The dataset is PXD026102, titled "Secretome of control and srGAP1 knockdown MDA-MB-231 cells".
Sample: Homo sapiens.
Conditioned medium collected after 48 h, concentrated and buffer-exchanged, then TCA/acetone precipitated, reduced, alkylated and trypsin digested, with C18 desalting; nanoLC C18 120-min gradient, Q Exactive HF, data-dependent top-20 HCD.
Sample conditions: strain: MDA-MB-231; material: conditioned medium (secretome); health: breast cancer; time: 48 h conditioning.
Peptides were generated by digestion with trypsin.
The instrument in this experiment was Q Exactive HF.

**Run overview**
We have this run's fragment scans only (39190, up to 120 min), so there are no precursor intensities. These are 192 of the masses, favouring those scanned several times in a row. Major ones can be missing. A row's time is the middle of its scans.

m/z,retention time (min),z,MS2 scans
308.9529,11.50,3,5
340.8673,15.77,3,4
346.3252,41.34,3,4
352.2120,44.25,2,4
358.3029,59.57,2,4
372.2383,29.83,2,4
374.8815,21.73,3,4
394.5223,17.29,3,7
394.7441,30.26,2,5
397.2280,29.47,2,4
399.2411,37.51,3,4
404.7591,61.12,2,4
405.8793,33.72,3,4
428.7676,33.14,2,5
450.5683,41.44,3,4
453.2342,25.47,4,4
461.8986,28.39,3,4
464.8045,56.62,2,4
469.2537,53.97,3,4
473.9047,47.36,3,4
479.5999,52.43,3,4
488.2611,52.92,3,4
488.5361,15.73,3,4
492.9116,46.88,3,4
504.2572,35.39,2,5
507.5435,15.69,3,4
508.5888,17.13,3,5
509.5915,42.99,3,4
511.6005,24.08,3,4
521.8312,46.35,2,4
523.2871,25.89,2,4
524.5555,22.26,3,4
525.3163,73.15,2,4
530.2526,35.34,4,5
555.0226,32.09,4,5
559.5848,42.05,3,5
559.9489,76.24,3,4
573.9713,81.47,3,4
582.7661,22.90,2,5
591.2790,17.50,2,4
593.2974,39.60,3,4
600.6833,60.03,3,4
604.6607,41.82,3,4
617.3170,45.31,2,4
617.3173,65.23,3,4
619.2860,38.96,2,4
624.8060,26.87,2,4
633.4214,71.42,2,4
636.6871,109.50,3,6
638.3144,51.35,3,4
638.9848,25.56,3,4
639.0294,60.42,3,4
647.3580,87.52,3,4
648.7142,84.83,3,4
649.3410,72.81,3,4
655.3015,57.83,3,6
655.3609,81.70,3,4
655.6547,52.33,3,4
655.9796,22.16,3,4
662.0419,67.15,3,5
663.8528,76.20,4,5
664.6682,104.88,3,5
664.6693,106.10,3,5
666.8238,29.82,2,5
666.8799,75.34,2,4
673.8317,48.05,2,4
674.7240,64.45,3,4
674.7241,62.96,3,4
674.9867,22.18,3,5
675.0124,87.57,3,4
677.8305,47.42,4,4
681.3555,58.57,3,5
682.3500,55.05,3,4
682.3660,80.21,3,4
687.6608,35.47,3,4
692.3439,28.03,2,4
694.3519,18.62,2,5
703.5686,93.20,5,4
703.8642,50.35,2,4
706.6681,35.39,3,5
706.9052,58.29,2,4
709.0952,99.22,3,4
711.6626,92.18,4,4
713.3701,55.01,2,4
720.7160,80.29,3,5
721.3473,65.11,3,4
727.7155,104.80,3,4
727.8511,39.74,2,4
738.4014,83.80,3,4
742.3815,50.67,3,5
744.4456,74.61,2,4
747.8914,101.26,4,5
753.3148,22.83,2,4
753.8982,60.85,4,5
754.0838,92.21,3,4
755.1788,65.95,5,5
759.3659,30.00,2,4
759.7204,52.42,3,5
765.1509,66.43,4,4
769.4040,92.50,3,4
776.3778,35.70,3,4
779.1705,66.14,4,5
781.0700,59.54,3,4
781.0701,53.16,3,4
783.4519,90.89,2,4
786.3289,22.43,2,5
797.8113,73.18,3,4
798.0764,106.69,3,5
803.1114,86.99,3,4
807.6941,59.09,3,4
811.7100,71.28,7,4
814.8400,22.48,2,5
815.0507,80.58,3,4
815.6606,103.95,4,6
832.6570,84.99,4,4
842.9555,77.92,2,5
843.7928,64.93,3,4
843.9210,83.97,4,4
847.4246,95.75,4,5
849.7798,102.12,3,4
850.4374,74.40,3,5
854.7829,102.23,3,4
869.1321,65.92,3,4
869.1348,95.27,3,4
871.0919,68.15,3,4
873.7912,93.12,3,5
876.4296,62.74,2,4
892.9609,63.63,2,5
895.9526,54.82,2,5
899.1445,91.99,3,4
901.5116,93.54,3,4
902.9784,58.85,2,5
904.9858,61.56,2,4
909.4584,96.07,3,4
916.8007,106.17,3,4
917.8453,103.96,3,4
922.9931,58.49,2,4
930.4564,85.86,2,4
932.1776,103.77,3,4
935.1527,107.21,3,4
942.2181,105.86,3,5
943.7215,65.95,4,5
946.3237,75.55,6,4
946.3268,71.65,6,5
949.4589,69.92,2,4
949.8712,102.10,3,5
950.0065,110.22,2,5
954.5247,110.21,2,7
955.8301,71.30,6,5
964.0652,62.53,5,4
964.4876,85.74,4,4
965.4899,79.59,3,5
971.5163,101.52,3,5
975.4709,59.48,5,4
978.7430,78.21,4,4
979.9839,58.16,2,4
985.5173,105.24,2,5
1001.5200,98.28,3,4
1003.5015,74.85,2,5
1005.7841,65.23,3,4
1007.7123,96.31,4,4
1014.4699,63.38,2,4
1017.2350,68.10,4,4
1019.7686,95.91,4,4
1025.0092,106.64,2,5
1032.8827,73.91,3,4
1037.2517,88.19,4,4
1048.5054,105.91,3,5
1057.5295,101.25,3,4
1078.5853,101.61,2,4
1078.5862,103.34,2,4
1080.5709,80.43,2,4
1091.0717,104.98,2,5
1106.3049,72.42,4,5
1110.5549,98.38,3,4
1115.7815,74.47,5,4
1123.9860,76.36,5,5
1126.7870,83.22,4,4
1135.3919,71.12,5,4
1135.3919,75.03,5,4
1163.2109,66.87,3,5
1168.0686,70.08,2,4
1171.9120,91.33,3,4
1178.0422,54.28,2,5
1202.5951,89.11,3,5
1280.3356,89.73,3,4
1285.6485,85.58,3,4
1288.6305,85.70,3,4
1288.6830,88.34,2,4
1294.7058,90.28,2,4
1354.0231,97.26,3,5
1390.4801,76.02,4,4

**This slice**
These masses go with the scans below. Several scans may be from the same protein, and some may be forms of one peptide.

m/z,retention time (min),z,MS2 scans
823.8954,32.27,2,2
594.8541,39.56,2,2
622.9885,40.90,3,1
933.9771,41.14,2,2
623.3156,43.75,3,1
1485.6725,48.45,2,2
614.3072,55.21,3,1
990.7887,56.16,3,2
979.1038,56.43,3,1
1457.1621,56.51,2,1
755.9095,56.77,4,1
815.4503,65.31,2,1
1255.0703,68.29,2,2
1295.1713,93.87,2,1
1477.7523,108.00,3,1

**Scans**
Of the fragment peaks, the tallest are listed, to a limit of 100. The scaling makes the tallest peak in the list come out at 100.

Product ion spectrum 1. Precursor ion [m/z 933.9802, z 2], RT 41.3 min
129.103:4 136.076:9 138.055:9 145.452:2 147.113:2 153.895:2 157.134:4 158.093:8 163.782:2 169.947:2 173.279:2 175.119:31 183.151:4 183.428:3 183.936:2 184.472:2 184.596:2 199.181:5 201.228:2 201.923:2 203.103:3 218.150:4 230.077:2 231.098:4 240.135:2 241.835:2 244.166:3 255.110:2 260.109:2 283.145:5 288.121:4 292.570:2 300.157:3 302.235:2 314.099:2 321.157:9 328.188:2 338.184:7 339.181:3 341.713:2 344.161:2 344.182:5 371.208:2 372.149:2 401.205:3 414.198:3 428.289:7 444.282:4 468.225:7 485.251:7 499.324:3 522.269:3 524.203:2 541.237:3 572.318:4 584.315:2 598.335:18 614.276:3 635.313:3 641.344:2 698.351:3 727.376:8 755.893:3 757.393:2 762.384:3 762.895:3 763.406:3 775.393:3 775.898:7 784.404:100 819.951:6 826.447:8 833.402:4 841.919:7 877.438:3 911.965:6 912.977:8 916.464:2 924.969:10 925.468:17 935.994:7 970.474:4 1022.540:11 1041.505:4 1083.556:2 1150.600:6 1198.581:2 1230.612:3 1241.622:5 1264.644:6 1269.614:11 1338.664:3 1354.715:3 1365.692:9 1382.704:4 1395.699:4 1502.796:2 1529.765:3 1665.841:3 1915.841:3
Interpreted peaks:
136.076: imm(Y)
157.134: a2
158.093: y1-NH3
175.119: y1
230.077: internal-DGG
300.157: b3
321.157: y2-NH3
338.184: y2
414.198: b5
468.225: y3-NH3
485.251: y3
584.315: y9 2+
598.335: y4
635.313: b13 2+
641.344: y10 2+
727.376: y5
755.893: y13 2+
775.393: y14-H2O 2+
775.898: y14-NH3 2+
784.404: y14 2+
826.447: y6
833.402: y15-NH3 2+
841.919: y15 2+
877.438: y16 2+
924.969: precursor-H2O 2+
925.468: precursor-NH3 2+
1022.540: y8-NH3
1041.505: b11
1150.600: y9-NH3
1241.622: a13
1264.644: y10-NH3
1269.614: b13
1354.715: a14
1365.692: b14-NH3
1382.704: b14
1529.765: b15
Interpretation: LADGGATNQGRVEIFYR
Certainty: 99%
Close rivals: nothing close
Protein: Galectin-3-binding protein (LGALS3BP, Q08380)

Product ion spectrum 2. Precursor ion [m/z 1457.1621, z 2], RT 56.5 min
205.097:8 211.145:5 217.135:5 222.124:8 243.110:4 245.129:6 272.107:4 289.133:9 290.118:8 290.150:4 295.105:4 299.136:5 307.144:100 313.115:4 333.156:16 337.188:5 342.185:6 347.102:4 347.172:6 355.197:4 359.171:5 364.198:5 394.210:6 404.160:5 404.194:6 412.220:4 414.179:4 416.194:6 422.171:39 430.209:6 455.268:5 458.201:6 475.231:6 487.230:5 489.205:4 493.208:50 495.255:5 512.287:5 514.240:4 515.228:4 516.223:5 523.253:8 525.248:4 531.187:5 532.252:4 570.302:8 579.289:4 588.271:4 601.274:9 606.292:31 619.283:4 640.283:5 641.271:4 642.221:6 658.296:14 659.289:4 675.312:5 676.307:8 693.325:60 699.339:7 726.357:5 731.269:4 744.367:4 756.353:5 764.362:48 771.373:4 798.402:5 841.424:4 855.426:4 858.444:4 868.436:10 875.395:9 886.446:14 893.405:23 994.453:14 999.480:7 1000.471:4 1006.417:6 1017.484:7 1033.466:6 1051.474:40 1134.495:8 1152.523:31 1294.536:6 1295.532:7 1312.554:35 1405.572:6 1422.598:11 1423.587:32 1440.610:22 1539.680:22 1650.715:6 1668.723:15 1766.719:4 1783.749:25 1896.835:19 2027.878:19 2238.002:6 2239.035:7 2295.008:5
Interpreted peaks:
205.097: internal-FG
211.145: internal-PI
243.110: internal-GQG
289.133: y2-H2O
290.118: y2-NH3
290.150: b3
299.136: internal-GSGP
307.144: y2
333.156: internal-FGQ
342.185: internal-PIM
347.102: internal-ADC(+57.02)
347.172: b4
355.197: internal-SGPI
404.160: y3-H2O
404.194: internal-AFGQ
422.171: y3
455.268: internal-PIML
458.201: b5-NH3
475.231: b5
489.205: internal-MLDE
493.208: y4
514.240: b6-H2O
515.228: b6-NH3
532.252: b6
601.274: b7-H2O
606.292: y5
619.283: b7
658.296: b8-H2O
675.312: y6-H2O
676.307: b8
693.325: y6
699.339: internal-PIMLDE
764.362: y7
858.444: a10
868.436: b10-H2O
875.395: y8-H2O
886.446: b10
893.405: y8
994.453: y9
999.480: b11-H2O
1017.484: b11
1033.466: y10-H2O
1051.474: y10
1152.523: y11
1294.536: y12-H2O
1295.532: y12-NH3
1312.554: y12
1422.598: y13-H2O
1423.587: y13-NH3
1440.610: y13
1539.680: y14
1650.715: y15-H2O
1668.723: y15
1766.719: y16-NH3
1783.749: y16
1896.835: y17
2027.878: y18
2238.002: y20
Interpretation: AAFGQGSGPIMLDEVQC(+57.02)TGTEASLADC(+57.02)K
Certainty: 99%
Close rivals: nothing close
Protein: Galectin-3-binding protein (LGALS3BP, Q08380)

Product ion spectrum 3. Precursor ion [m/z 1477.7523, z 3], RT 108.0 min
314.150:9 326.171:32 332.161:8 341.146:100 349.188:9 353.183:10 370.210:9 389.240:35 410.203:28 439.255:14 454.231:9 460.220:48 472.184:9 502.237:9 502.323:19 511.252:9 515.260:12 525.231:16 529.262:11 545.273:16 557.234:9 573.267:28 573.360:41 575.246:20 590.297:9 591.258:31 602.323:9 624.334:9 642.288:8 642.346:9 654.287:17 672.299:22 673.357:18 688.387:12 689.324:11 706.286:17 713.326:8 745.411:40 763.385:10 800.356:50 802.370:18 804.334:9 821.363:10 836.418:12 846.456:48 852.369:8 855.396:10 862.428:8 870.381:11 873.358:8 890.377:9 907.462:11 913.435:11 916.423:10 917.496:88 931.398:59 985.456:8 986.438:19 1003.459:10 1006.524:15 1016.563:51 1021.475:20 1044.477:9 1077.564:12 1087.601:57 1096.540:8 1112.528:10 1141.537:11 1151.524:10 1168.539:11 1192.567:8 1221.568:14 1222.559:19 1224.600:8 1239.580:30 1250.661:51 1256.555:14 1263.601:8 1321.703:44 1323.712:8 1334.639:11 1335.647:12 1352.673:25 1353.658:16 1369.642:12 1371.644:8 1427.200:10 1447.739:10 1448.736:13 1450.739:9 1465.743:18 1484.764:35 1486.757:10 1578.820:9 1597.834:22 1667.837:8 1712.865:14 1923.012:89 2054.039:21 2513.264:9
Interpreted peaks:
314.150: internal-PSF-H2O
326.171: internal-PLD
332.161: internal-PSF
341.146: internal-PQD
353.183: b3-NH3
370.210: b3
389.240: y3
410.203: b4-NH3
439.255: internal-PLDL
454.231: internal-LPQD
460.220: internal-PSFQ
502.323: y4
511.252: internal-LYAY
525.231: internal-PQDPS
573.267: b5-NH3
573.360: y5
590.297: b5
591.258: internal-PSFQM
672.299: internal-PQDPSF
673.357: internal-PLDLYA
688.387: y6
745.411: y7
804.334: b7-NH3
821.363: b7
846.456: y8
890.377: b8-H2O
917.496: y9
1003.459: b9-H2O
1016.563: y10
1021.475: b9
1087.601: y11
1151.524: b10-NH3
1168.539: b10
1221.568: b11-H2O
1222.559: b11-NH3
1239.580: b11
1250.661: y12
1321.703: y13
1334.639: b12-H2O
1335.647: b12-NH3
1352.673: b12
1427.200: y26 2+
1447.739: b13-H2O
1448.736: b13-NH3
1465.743: b13
1484.764: y14
1578.820: b14
1597.834: y15
1712.865: y16
1923.012: y18
2054.039: y19
2513.264: y23
Interpretation: QLQGYC(+57.02)ASLFAILLPQDPSFQMPLDLYAYAVATGDALLEK
Certainty: 99%
Close rivals: nothing close
Protein: Galectin-3-binding protein (LGALS3BP, Q08380)

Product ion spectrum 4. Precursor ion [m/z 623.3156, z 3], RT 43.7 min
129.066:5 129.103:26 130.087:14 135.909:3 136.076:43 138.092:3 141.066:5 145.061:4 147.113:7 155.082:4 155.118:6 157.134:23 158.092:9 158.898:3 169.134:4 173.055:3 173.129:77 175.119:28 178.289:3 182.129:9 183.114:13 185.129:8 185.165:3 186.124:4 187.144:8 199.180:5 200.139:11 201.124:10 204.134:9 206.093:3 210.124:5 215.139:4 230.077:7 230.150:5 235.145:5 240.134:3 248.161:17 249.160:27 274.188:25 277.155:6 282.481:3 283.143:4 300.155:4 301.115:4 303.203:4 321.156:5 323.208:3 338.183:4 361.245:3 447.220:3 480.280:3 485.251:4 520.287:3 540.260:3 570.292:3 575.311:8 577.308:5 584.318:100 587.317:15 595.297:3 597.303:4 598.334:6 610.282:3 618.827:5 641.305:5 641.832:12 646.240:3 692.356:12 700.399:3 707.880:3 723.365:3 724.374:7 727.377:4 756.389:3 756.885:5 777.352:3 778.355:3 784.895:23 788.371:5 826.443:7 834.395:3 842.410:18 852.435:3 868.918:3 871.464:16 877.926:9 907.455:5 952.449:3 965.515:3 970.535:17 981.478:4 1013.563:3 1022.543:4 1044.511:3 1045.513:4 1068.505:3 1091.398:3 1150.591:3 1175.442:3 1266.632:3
Relative to scan 1, the neutral mass is about 0.98 Da heavier. The peaks in common include that scan's b3, y1, y2, y3, y4, y5, y6 and y9 2+. Shifted by that mass, divided by the ion's charge: scan 1's y10 2+ to 641.832, y13 2+ to 756.389, y14 2+ to 784.895, y15 2+ to 842.410, y16 2+ to 877.926.
Interpreted peaks:
129.066: internal-GA
136.076: imm(Y)
145.061: internal-DG-CO
157.134: a2
158.092: y1-NH3
173.055: internal-DG
175.119: y1
185.129: b2
230.077: internal-DGG
300.155: b3
301.115: internal-N(+0.98)QG
321.156: y2-NH3
338.183: y2
485.251: y3
520.287: y8 2+
575.311: y9-H2O 2+
584.318: y9 2+
598.334: y4
641.832: y10 2+
727.377: y5
756.389: y13 2+
756.885: y13 2+ iso1
784.895: y14 2+
826.443: y6
842.410: y15 2+
868.918: y16-H2O 2+
877.926: y16 2+
965.515: y7-NH3
1022.543: y8-NH3
Interpretation: LADGGATN(+0.98)QGRVEIFYR
Certainty: 99%
Close rivals: nothing close
Protein: Galectin-3-binding protein (LGALS3BP, Q08380)

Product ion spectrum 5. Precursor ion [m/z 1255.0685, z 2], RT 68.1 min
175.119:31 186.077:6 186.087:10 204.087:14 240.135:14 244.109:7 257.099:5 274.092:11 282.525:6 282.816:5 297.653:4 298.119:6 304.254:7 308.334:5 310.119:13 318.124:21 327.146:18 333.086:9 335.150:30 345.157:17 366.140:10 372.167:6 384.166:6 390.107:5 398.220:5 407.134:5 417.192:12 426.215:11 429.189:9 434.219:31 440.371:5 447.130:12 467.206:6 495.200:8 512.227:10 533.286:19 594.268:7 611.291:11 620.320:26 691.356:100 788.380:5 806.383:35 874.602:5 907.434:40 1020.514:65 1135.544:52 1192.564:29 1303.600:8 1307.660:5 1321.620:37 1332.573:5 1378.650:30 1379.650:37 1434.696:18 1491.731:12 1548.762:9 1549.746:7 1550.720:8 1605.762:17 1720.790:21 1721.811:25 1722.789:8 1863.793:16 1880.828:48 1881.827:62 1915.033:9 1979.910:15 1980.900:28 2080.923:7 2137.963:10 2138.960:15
Interpreted peaks:
175.119: y1
186.087: b2
244.109: internal-WG
318.124: y2-NH3
327.146: internal-WGT-H2O
333.086: internal-C(+57.02)D(+57.02)
335.150: y2
345.157: internal-WGT
372.167: b3
417.192: y3-NH3
429.189: b4
434.219: y3
447.130: internal-C(+57.02)D(+57.02)N
512.227: b5-H2O
533.286: y4
611.291: b6-H2O
620.320: y5
691.356: y6
788.380: y7-H2O
806.383: y7
907.434: y8
1020.514: y9
1135.544: y10
1303.600: y11-H2O
1321.620: y11
1434.696: y12
1548.762: y13
1720.790: y14
1863.793: y15-NH3
1880.828: y15
1881.827: y15 iso1
1979.910: y16
1980.900: y16 iso1
2137.963: y18
2138.960: y18 iso1
Interpretation: GQWGTVC(+57.02)D(+57.02)NLWDLTDASVVC(+57.02)R
Certainty: 60%
Close rivals: GQWGTVC(+57.02)DNLWD(+57.02)LTDASVVC(+57.02)R (prob. 5%); other (prob. 35%)
The peaks do not settle the modification site.
Protein: Galectin-3-binding protein (LGALS3BP, Q08380), if the peptide is right

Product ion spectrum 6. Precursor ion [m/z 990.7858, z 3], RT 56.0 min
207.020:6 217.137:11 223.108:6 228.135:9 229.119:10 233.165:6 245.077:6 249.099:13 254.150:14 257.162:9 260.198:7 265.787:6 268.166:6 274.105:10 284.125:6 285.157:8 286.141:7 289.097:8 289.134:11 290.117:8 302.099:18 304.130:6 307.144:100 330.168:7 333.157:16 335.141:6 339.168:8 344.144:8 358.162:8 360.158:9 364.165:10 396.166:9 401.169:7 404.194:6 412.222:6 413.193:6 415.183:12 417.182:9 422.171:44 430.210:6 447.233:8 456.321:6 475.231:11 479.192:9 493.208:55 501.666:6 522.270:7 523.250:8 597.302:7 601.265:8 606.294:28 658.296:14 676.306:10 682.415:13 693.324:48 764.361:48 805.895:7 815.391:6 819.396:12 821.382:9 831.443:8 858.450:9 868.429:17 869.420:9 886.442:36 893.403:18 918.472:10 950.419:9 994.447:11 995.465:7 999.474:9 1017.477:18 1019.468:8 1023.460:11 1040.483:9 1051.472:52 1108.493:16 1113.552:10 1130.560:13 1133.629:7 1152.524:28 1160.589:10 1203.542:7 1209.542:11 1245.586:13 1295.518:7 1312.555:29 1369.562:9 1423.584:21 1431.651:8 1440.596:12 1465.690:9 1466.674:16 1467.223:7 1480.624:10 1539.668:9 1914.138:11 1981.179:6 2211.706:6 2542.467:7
Interpreted peaks: none
Interpretation: no peptide assigned

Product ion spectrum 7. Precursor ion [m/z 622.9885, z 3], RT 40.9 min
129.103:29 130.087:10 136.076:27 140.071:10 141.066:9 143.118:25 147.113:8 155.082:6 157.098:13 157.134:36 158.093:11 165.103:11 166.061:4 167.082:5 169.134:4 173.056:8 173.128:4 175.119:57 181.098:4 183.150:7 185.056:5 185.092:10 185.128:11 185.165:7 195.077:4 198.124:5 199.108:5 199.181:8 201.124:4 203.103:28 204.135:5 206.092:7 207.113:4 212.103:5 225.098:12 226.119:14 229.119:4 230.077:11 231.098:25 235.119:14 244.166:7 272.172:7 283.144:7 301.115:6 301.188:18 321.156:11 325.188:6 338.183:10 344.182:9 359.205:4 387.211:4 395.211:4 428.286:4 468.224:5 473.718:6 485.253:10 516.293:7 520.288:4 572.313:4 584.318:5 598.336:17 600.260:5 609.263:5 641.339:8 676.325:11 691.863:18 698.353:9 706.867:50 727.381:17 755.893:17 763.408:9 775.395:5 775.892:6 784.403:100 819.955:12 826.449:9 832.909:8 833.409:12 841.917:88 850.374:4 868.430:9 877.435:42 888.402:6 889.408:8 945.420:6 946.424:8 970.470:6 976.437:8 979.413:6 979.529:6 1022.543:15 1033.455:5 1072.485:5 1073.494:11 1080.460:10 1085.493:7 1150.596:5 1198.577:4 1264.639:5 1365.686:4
The same neutral mass as scan 1, in a different charge state and at about the same time. Recurring here: scan 1's y5, y6, y9 2+, y10 2+, y13 2+, y14 2+, y15 2+ and y16 2+.
Interpreted peaks:
136.076: imm(Y)
157.134: a2
158.093: y1-NH3
173.056: internal-DG
175.119: y1
185.128: b2
201.124: internal-VE-CO
229.119: internal-VE
230.077: internal-DGG
301.115: internal-ADGG
321.156: y2-NH3
338.183: y2
468.224: y3-NH3
485.253: y3
520.288: y8 2+
584.318: y9 2+
598.336: y4
641.339: y10 2+
727.381: y5
755.893: y13 2+
775.395: y14-H2O 2+
775.892: y14-NH3 2+
784.403: y14 2+
826.449: y6
832.909: y15-H2O 2+
833.409: y15-NH3 2+
841.917: y15 2+
868.430: y16-H2O 2+
877.435: y16 2+
1022.543: y8-NH3
1150.596: y9-NH3
1264.639: y10-NH3
1365.686: b14-NH3
Interpretation: LADGGATNQGRVEIFYR
Certainty: 99%
Close rivals: nothing close
Protein: Galectin-3-binding protein (LGALS3BP, Q08380)

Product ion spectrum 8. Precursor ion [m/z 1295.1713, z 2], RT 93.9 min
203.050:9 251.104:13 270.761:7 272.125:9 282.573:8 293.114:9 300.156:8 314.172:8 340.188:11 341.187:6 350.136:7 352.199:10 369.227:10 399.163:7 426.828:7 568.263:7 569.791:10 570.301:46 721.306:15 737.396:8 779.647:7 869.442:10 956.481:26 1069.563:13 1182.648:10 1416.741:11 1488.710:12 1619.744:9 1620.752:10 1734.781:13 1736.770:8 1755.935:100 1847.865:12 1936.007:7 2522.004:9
Interpreted peaks:
293.114: internal-YE
300.156: b3
340.188: internal-ELP
352.199: y3-NH3
369.227: y3
570.301: y6
721.306: b6
869.442: y9
956.481: y10
1069.563: y11
1182.648: y12
1416.741: y14
1755.935: y17
Interpretation: ALDYEELPELSFILSALDGGSPPR
Certainty: 90%
Close rivals: nothing close
Protein: Protocadherin beta-11 (PCDHB11, Q9Y5F2)

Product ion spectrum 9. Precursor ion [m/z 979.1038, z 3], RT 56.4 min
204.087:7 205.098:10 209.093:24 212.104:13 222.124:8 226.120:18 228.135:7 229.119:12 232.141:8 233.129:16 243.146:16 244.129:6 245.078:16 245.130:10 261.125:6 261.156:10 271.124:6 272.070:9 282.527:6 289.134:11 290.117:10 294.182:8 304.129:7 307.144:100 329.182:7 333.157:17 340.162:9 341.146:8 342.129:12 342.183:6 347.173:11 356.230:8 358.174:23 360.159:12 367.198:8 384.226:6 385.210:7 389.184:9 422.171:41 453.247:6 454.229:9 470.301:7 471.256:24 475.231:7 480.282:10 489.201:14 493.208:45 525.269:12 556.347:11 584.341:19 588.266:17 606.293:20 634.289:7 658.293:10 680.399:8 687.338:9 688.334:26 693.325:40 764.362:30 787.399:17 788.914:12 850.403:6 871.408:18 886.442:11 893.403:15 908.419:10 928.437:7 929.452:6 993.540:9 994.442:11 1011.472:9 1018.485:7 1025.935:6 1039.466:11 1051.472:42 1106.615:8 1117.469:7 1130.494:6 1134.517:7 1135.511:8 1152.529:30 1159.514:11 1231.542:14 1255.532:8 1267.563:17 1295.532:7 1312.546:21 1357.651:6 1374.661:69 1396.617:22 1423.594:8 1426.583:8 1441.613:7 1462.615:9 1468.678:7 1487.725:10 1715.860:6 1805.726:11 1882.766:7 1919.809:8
Against scan 2, this peptide measures about 21.98 Da heavier. Recurring here: scan 2's y5, y6, y7, y8, y9, y10, y11 and y12. Moved by the same mass: that scan's y16 to 1805.726.
Interpreted peaks:
289.134: y2-H2O
290.117: y2-NH3
307.144: y2
333.157: internal-FGQ
342.183: internal-PIM
347.173: b4
422.171: y3
475.231: b5
493.208: y4
606.293: y5
658.293: b8-H2O
693.325: y6
764.362: y7
886.442: b10
893.403: y8
994.442: y9
1051.472: y10
1130.494: y20 2+
1134.517: y11-H2O
1135.511: y11-H2O iso1
1152.529: y11
1267.563: b13
1295.532: y12-NH3
1312.546: y12
1396.617: b14
1423.594: y13-NH3
1805.726: y16
Interpretation: AAFGQGSGPIMLDEVQC(+57.02)TGTEASLADC(+57.02)K + a sodium ion in place of a proton (+21.982 Da) (site open)
Certainty: 90%
Close rivals: nothing close
Protein: Galectin-3-binding protein (LGALS3BP, Q08380)

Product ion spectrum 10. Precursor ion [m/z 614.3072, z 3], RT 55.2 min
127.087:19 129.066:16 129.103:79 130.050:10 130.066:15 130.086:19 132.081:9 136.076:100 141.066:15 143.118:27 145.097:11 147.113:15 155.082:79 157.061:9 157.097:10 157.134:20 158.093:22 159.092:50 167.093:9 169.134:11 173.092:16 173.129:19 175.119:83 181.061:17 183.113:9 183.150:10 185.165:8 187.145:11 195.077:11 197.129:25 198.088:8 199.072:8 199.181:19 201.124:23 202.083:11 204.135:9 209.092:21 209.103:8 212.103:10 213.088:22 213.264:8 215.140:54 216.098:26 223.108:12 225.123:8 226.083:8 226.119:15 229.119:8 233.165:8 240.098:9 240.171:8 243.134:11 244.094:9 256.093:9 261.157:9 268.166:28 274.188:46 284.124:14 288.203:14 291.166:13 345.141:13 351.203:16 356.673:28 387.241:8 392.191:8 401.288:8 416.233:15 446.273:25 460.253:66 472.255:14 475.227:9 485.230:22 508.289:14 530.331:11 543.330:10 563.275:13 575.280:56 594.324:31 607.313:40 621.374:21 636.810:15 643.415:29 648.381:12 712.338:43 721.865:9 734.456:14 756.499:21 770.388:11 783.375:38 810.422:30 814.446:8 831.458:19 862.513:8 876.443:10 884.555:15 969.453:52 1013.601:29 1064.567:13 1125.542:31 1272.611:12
Interpreted peaks:
145.097: a2
155.082: b2-H2O
158.093: y1-NH3
159.092: imm(W)
173.092: b2
175.119: y1
268.166: internal-PGL
274.188: y2
284.124: b3-H2O
356.673: y6 2+
392.191: y7 2+
460.253: y4
472.255: internal-PGLFG
485.230: y8 2+
563.275: y10 2+
575.280: y5
636.810: y11 2+
712.338: y6
721.865: y13 2+
770.388: y14 2+
783.375: y7
969.453: y8
1125.542: y10
1272.611: y11
Interpretation: ATEPGLFGVWAHN(+0.98)GEVR
Certainty: 99%
Close rivals: nothing close
Protein: Protocadherin beta-11 (PCDHB11, Q9Y5F2) (or a close relative)

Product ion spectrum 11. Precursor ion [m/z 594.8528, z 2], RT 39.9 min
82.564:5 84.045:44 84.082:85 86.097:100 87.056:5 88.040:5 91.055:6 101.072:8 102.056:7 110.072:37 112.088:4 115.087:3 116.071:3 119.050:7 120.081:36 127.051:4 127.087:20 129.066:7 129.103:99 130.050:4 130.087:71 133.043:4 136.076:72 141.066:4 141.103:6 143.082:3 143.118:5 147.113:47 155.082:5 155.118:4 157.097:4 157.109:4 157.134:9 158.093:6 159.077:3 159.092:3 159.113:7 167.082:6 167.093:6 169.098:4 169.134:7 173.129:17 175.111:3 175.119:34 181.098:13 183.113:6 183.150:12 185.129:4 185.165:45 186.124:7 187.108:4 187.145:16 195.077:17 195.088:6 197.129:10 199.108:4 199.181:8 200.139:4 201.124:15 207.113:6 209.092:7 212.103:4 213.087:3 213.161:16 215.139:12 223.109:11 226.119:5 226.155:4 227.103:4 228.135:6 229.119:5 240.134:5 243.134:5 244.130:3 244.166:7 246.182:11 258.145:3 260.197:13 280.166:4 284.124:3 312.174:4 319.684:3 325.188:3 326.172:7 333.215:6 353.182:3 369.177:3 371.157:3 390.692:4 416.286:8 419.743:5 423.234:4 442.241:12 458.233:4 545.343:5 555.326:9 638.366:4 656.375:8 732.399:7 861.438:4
Interpreted peaks:
84.082: imm(K-NH3)
86.097: imm(L/I)
112.088: imm(R-NH3)
129.103: y1-H2O
130.087: y1-NH3
147.113: y1
246.182: y2
319.684: b5-H2O 2+
333.215: y3
419.743: b7-H2O 2+
442.241: b3
555.326: b4
638.366: b5-H2O
656.375: b5
Interpretation: RID(+57.02)ITLSSVK
Certainty: 50%
Close rivals: (+57.02)-RIDITLSSVK (prob. 20%); other (prob. 30%)
The peaks do not settle the modification site.
Protein: Galectin-3-binding protein (LGALS3BP, Q08380), if the peptide is right

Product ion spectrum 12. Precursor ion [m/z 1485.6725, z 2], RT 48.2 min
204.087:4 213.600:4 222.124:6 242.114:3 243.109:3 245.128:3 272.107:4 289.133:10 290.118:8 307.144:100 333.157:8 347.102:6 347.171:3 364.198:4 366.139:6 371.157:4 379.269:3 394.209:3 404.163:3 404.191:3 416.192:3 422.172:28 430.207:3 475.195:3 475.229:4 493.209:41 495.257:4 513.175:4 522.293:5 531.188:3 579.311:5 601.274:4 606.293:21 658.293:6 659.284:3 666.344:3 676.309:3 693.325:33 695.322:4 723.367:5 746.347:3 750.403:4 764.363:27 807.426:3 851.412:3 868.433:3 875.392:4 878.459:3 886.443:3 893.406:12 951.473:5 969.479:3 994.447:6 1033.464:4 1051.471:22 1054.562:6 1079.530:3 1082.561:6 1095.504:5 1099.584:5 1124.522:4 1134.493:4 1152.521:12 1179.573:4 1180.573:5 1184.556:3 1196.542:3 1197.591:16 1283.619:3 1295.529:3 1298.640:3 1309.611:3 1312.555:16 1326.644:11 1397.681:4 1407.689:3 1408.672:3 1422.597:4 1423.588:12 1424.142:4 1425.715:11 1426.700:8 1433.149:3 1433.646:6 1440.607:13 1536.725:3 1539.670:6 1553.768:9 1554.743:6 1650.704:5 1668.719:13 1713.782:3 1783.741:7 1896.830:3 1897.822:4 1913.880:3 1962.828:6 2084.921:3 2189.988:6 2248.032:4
Interpreted peaks: none
Interpretation: none found

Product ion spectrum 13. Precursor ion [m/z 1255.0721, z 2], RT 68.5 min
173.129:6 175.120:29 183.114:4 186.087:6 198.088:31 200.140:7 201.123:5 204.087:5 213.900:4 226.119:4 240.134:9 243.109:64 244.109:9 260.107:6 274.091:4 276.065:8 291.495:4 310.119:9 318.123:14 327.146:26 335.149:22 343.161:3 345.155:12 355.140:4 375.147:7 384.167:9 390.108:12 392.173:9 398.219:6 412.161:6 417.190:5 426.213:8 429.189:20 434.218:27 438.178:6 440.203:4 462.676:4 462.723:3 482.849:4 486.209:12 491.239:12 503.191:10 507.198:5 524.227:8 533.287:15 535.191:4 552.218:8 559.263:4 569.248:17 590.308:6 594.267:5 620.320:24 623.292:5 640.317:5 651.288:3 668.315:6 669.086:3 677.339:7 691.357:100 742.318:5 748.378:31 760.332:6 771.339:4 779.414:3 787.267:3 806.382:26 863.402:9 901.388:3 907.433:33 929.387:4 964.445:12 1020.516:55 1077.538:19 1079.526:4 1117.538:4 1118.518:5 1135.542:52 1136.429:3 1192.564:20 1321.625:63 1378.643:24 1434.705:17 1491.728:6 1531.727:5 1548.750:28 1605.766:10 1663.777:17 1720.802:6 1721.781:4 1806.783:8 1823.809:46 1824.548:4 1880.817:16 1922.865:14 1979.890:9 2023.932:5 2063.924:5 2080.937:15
Interpreted peaks: none
Interpretation: unassigned

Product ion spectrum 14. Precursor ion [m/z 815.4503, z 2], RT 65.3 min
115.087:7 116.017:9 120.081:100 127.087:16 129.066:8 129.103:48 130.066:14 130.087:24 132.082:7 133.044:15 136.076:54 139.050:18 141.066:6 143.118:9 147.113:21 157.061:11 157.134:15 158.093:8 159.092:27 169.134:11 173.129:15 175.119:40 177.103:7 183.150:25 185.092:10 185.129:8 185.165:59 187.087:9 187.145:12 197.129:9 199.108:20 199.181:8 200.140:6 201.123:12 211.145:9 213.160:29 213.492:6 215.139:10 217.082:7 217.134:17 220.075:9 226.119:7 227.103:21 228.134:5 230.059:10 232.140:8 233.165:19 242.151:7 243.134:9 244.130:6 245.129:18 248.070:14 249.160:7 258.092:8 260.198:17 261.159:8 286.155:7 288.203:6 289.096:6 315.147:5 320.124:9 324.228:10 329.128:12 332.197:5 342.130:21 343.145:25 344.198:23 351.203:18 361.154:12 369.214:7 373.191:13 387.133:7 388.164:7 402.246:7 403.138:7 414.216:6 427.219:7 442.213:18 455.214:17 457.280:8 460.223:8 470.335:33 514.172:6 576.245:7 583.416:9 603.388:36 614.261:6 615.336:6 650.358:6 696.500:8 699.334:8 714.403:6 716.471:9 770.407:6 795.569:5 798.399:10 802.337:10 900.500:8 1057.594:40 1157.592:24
Interpreted peaks:
120.081: imm(F)
129.103: y1-H2O
130.087: y1-NH3
133.044: imm(C(cam))
147.113: y1
185.165: a2
213.160: b2
260.198: y2
342.130: internal-PED
343.145: internal-C(+57.02)SI-H2O
344.198: internal-PFV
361.154: internal-C(+57.02)SI
373.191: b3
427.219: internal-SIPE
442.213: b4-H2O
455.214: internal-IPED
457.280: internal-LPFV
460.223: b4
603.388: y5
699.334: internal-PEDLPF
716.471: y6
1057.594: y9
Interpretation: IVC(+57.02)SIPEDLPFVLK
Certainty: 99%
Close rivals: nothing close
Protein: Protocadherin beta-11 (PCDHB11, Q9Y5F2)
Further peaks fit a co-eluting peptide: VWQC(+57.02)GGQLEIIPC(+57.02)SVVGHVFR [z=3] - y1 175.119, b2 286.155, b3 414.216, y5 615.336, y6 714.403, y8 900.500, y10 1157.592

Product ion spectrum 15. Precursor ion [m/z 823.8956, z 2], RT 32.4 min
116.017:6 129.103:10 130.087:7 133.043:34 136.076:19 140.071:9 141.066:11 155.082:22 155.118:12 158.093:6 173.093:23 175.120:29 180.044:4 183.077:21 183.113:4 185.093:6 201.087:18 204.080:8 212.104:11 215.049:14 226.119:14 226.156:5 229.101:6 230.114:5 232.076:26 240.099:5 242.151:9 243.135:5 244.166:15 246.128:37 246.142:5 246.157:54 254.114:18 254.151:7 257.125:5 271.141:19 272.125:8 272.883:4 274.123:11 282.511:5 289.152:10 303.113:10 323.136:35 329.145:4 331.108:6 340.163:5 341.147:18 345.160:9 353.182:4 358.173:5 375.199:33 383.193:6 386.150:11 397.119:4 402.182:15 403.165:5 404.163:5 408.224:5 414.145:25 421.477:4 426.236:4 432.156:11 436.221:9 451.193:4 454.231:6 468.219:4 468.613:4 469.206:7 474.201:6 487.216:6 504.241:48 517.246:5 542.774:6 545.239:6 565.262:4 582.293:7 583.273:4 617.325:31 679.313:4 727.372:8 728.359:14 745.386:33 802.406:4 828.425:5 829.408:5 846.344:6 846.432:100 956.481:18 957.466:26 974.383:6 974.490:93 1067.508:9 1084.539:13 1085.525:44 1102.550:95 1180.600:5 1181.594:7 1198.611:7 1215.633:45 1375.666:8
Interpreted peaks:
133.043: imm(C(cam))
158.093: y1-NH3
173.093: a2
175.120: y1
183.077: b2-H2O
201.087: b2
204.080: internal-AC(+57.02)-CO
212.104: internal-QT-H2O
230.114: internal-QT
232.076: internal-AC(+57.02)
242.151: internal-LQ
243.135: internal-IE
246.128: internal-C(+57.02)L-CO
246.157: y2
254.114: b3-H2O
257.125: internal-QQ
272.125: b3
274.123: internal-C(+57.02)L
303.113: internal-AAC(+57.02)
345.160: internal-AC(+57.02)L
358.173: y3-NH3
375.199: y3
402.182: internal-C(+57.02)LQ
404.163: a4
414.145: b4-H2O
432.156: b4
487.216: y4-NH3
504.241: y4
517.246: a5
542.774: y9-H2O 2+
545.239: b5
617.325: y5
727.372: y6-H2O
728.359: y6-NH3
745.386: y6
828.425: y7-H2O
829.408: y7-NH3
846.432: y7
956.481: y8-H2O
957.466: y8-NH3
974.490: y8
1084.539: y9-H2O
1085.525: y9-NH3
1102.550: y9
1198.611: y10-NH3
1215.633: y10
1375.666: y11
Interpretation: EAAC(+57.02)LQQTQIEEAR
Certainty: 99%
Close rivals: nothing close
Protein: Agrin (AGRN, O00468)

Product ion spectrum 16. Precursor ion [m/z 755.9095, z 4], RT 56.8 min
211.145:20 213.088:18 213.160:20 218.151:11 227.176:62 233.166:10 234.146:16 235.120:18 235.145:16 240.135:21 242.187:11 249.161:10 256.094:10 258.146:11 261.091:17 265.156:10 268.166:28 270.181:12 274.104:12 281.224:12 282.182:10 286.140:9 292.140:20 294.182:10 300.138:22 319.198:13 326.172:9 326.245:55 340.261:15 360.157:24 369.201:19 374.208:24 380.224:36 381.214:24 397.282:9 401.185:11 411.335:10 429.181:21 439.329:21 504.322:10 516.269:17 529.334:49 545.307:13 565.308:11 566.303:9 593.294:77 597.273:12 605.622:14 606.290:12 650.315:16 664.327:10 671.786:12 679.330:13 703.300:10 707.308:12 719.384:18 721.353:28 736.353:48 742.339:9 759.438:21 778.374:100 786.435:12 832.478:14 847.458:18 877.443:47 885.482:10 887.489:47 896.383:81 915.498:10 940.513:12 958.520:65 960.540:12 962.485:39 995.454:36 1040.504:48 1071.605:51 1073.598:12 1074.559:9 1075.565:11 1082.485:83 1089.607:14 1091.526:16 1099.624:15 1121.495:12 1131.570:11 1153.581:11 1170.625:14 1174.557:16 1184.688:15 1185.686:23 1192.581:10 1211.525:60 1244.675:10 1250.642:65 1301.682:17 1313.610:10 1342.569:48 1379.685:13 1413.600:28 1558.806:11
Interpreted peaks:
213.160: b2
234.146: y2
242.187: a3
256.094: internal-GES-H2O
270.181: b3
274.104: internal-GES
294.182: internal-PVP
360.157: internal-PDF
374.208: internal-PLY
381.214: y3
593.294: y5
664.327: y6
719.384: internal-PH(+57.02)TVLN
721.353: y7
778.374: y8
786.435: b22 3+
877.443: y9
915.498: y17-H2O 2+
1040.504: y10
1074.559: b10
1075.565: b10 iso1
1153.581: y11
1170.625: b22-NH3 2+
1250.642: y12
1379.685: y13
Interpretation: VLGESPVPH(+57.02)TVLNLKEPLYVGGAPDFSK
Certainty: 25%
Close rivals: VLGE(+57.02)SPVPHTVLNLKEPLYVGGAPDFSK (prob. 5%); other (prob. 70%)
The peaks do not settle the modification site.
Protein: a variant or close relative of Agrin (AGRN, O00468), if the peptide is right

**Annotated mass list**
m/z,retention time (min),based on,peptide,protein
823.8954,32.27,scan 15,EAAC(+57.02)LQQTQIEEAR,AGRN
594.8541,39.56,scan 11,RID(+57.02)ITLSSVK (uncertain),"LGALS3BP, if the peptide is right"
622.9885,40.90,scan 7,LADGGATNQGRVEIFYR,LGALS3BP
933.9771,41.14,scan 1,LADGGATNQGRVEIFYR,LGALS3BP
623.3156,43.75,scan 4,LADGGATN(+0.98)QGRVEIFYR,LGALS3BP
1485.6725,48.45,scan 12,unknown,-
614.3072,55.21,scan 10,ATEPGLFGVWAHN(+0.98)GEVR,PCDHB11 (or a close relative)
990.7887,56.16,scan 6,unknown,-
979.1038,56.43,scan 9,"AAFGQGSGPIMLDEVQC(+57.02)TGTEASLADC(+57.02)K, carrying a sodium ion in place of a proton (+21.982 Da) at an undetermined site",LGALS3BP
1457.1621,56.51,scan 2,AAFGQGSGPIMLDEVQC(+57.02)TGTEASLADC(+57.02)K,LGALS3BP
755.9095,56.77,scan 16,VLGESPVPH(+57.02)TVLNLKEPLYVGGAPDFSK (only a guess),"a variant or close relative of AGRN, if the peptide is right"
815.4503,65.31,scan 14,IVC(+57.02)SIPEDLPFVLK,PCDHB11
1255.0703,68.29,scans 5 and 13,GQWGTVC(+57.02)D(+57.02)NLWDLTDASVVC(+57.02)R (uncertain),"LGALS3BP, if the peptide is right"
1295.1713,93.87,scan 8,ALDYEELPELSFILSALDGGSPPR,PCDHB11
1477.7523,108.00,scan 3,QLQGYC(+57.02)ASLFAILLPQDPSFQMPLDLYAYAVATGDALLEK,LGALS3BP

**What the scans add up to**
- Scans 1, 2, 3, 4, 7 and 9: 3 peptides of Galectin-3-binding protein (LGALS3BP, Q08380). These scans cover residues 26-42, 77-104 and 238-277 of its 585 residues. Scans 5 and 11 may belong here too.
- Scans 8, 10 and 14: 3 peptides of Protocadherin beta-11 (PCDHB11, Q9Y5F2). These scans cover residues 199-222, 381-394 and 609-625 of its 797 residues. 1 of the peptides could also come from a close relative.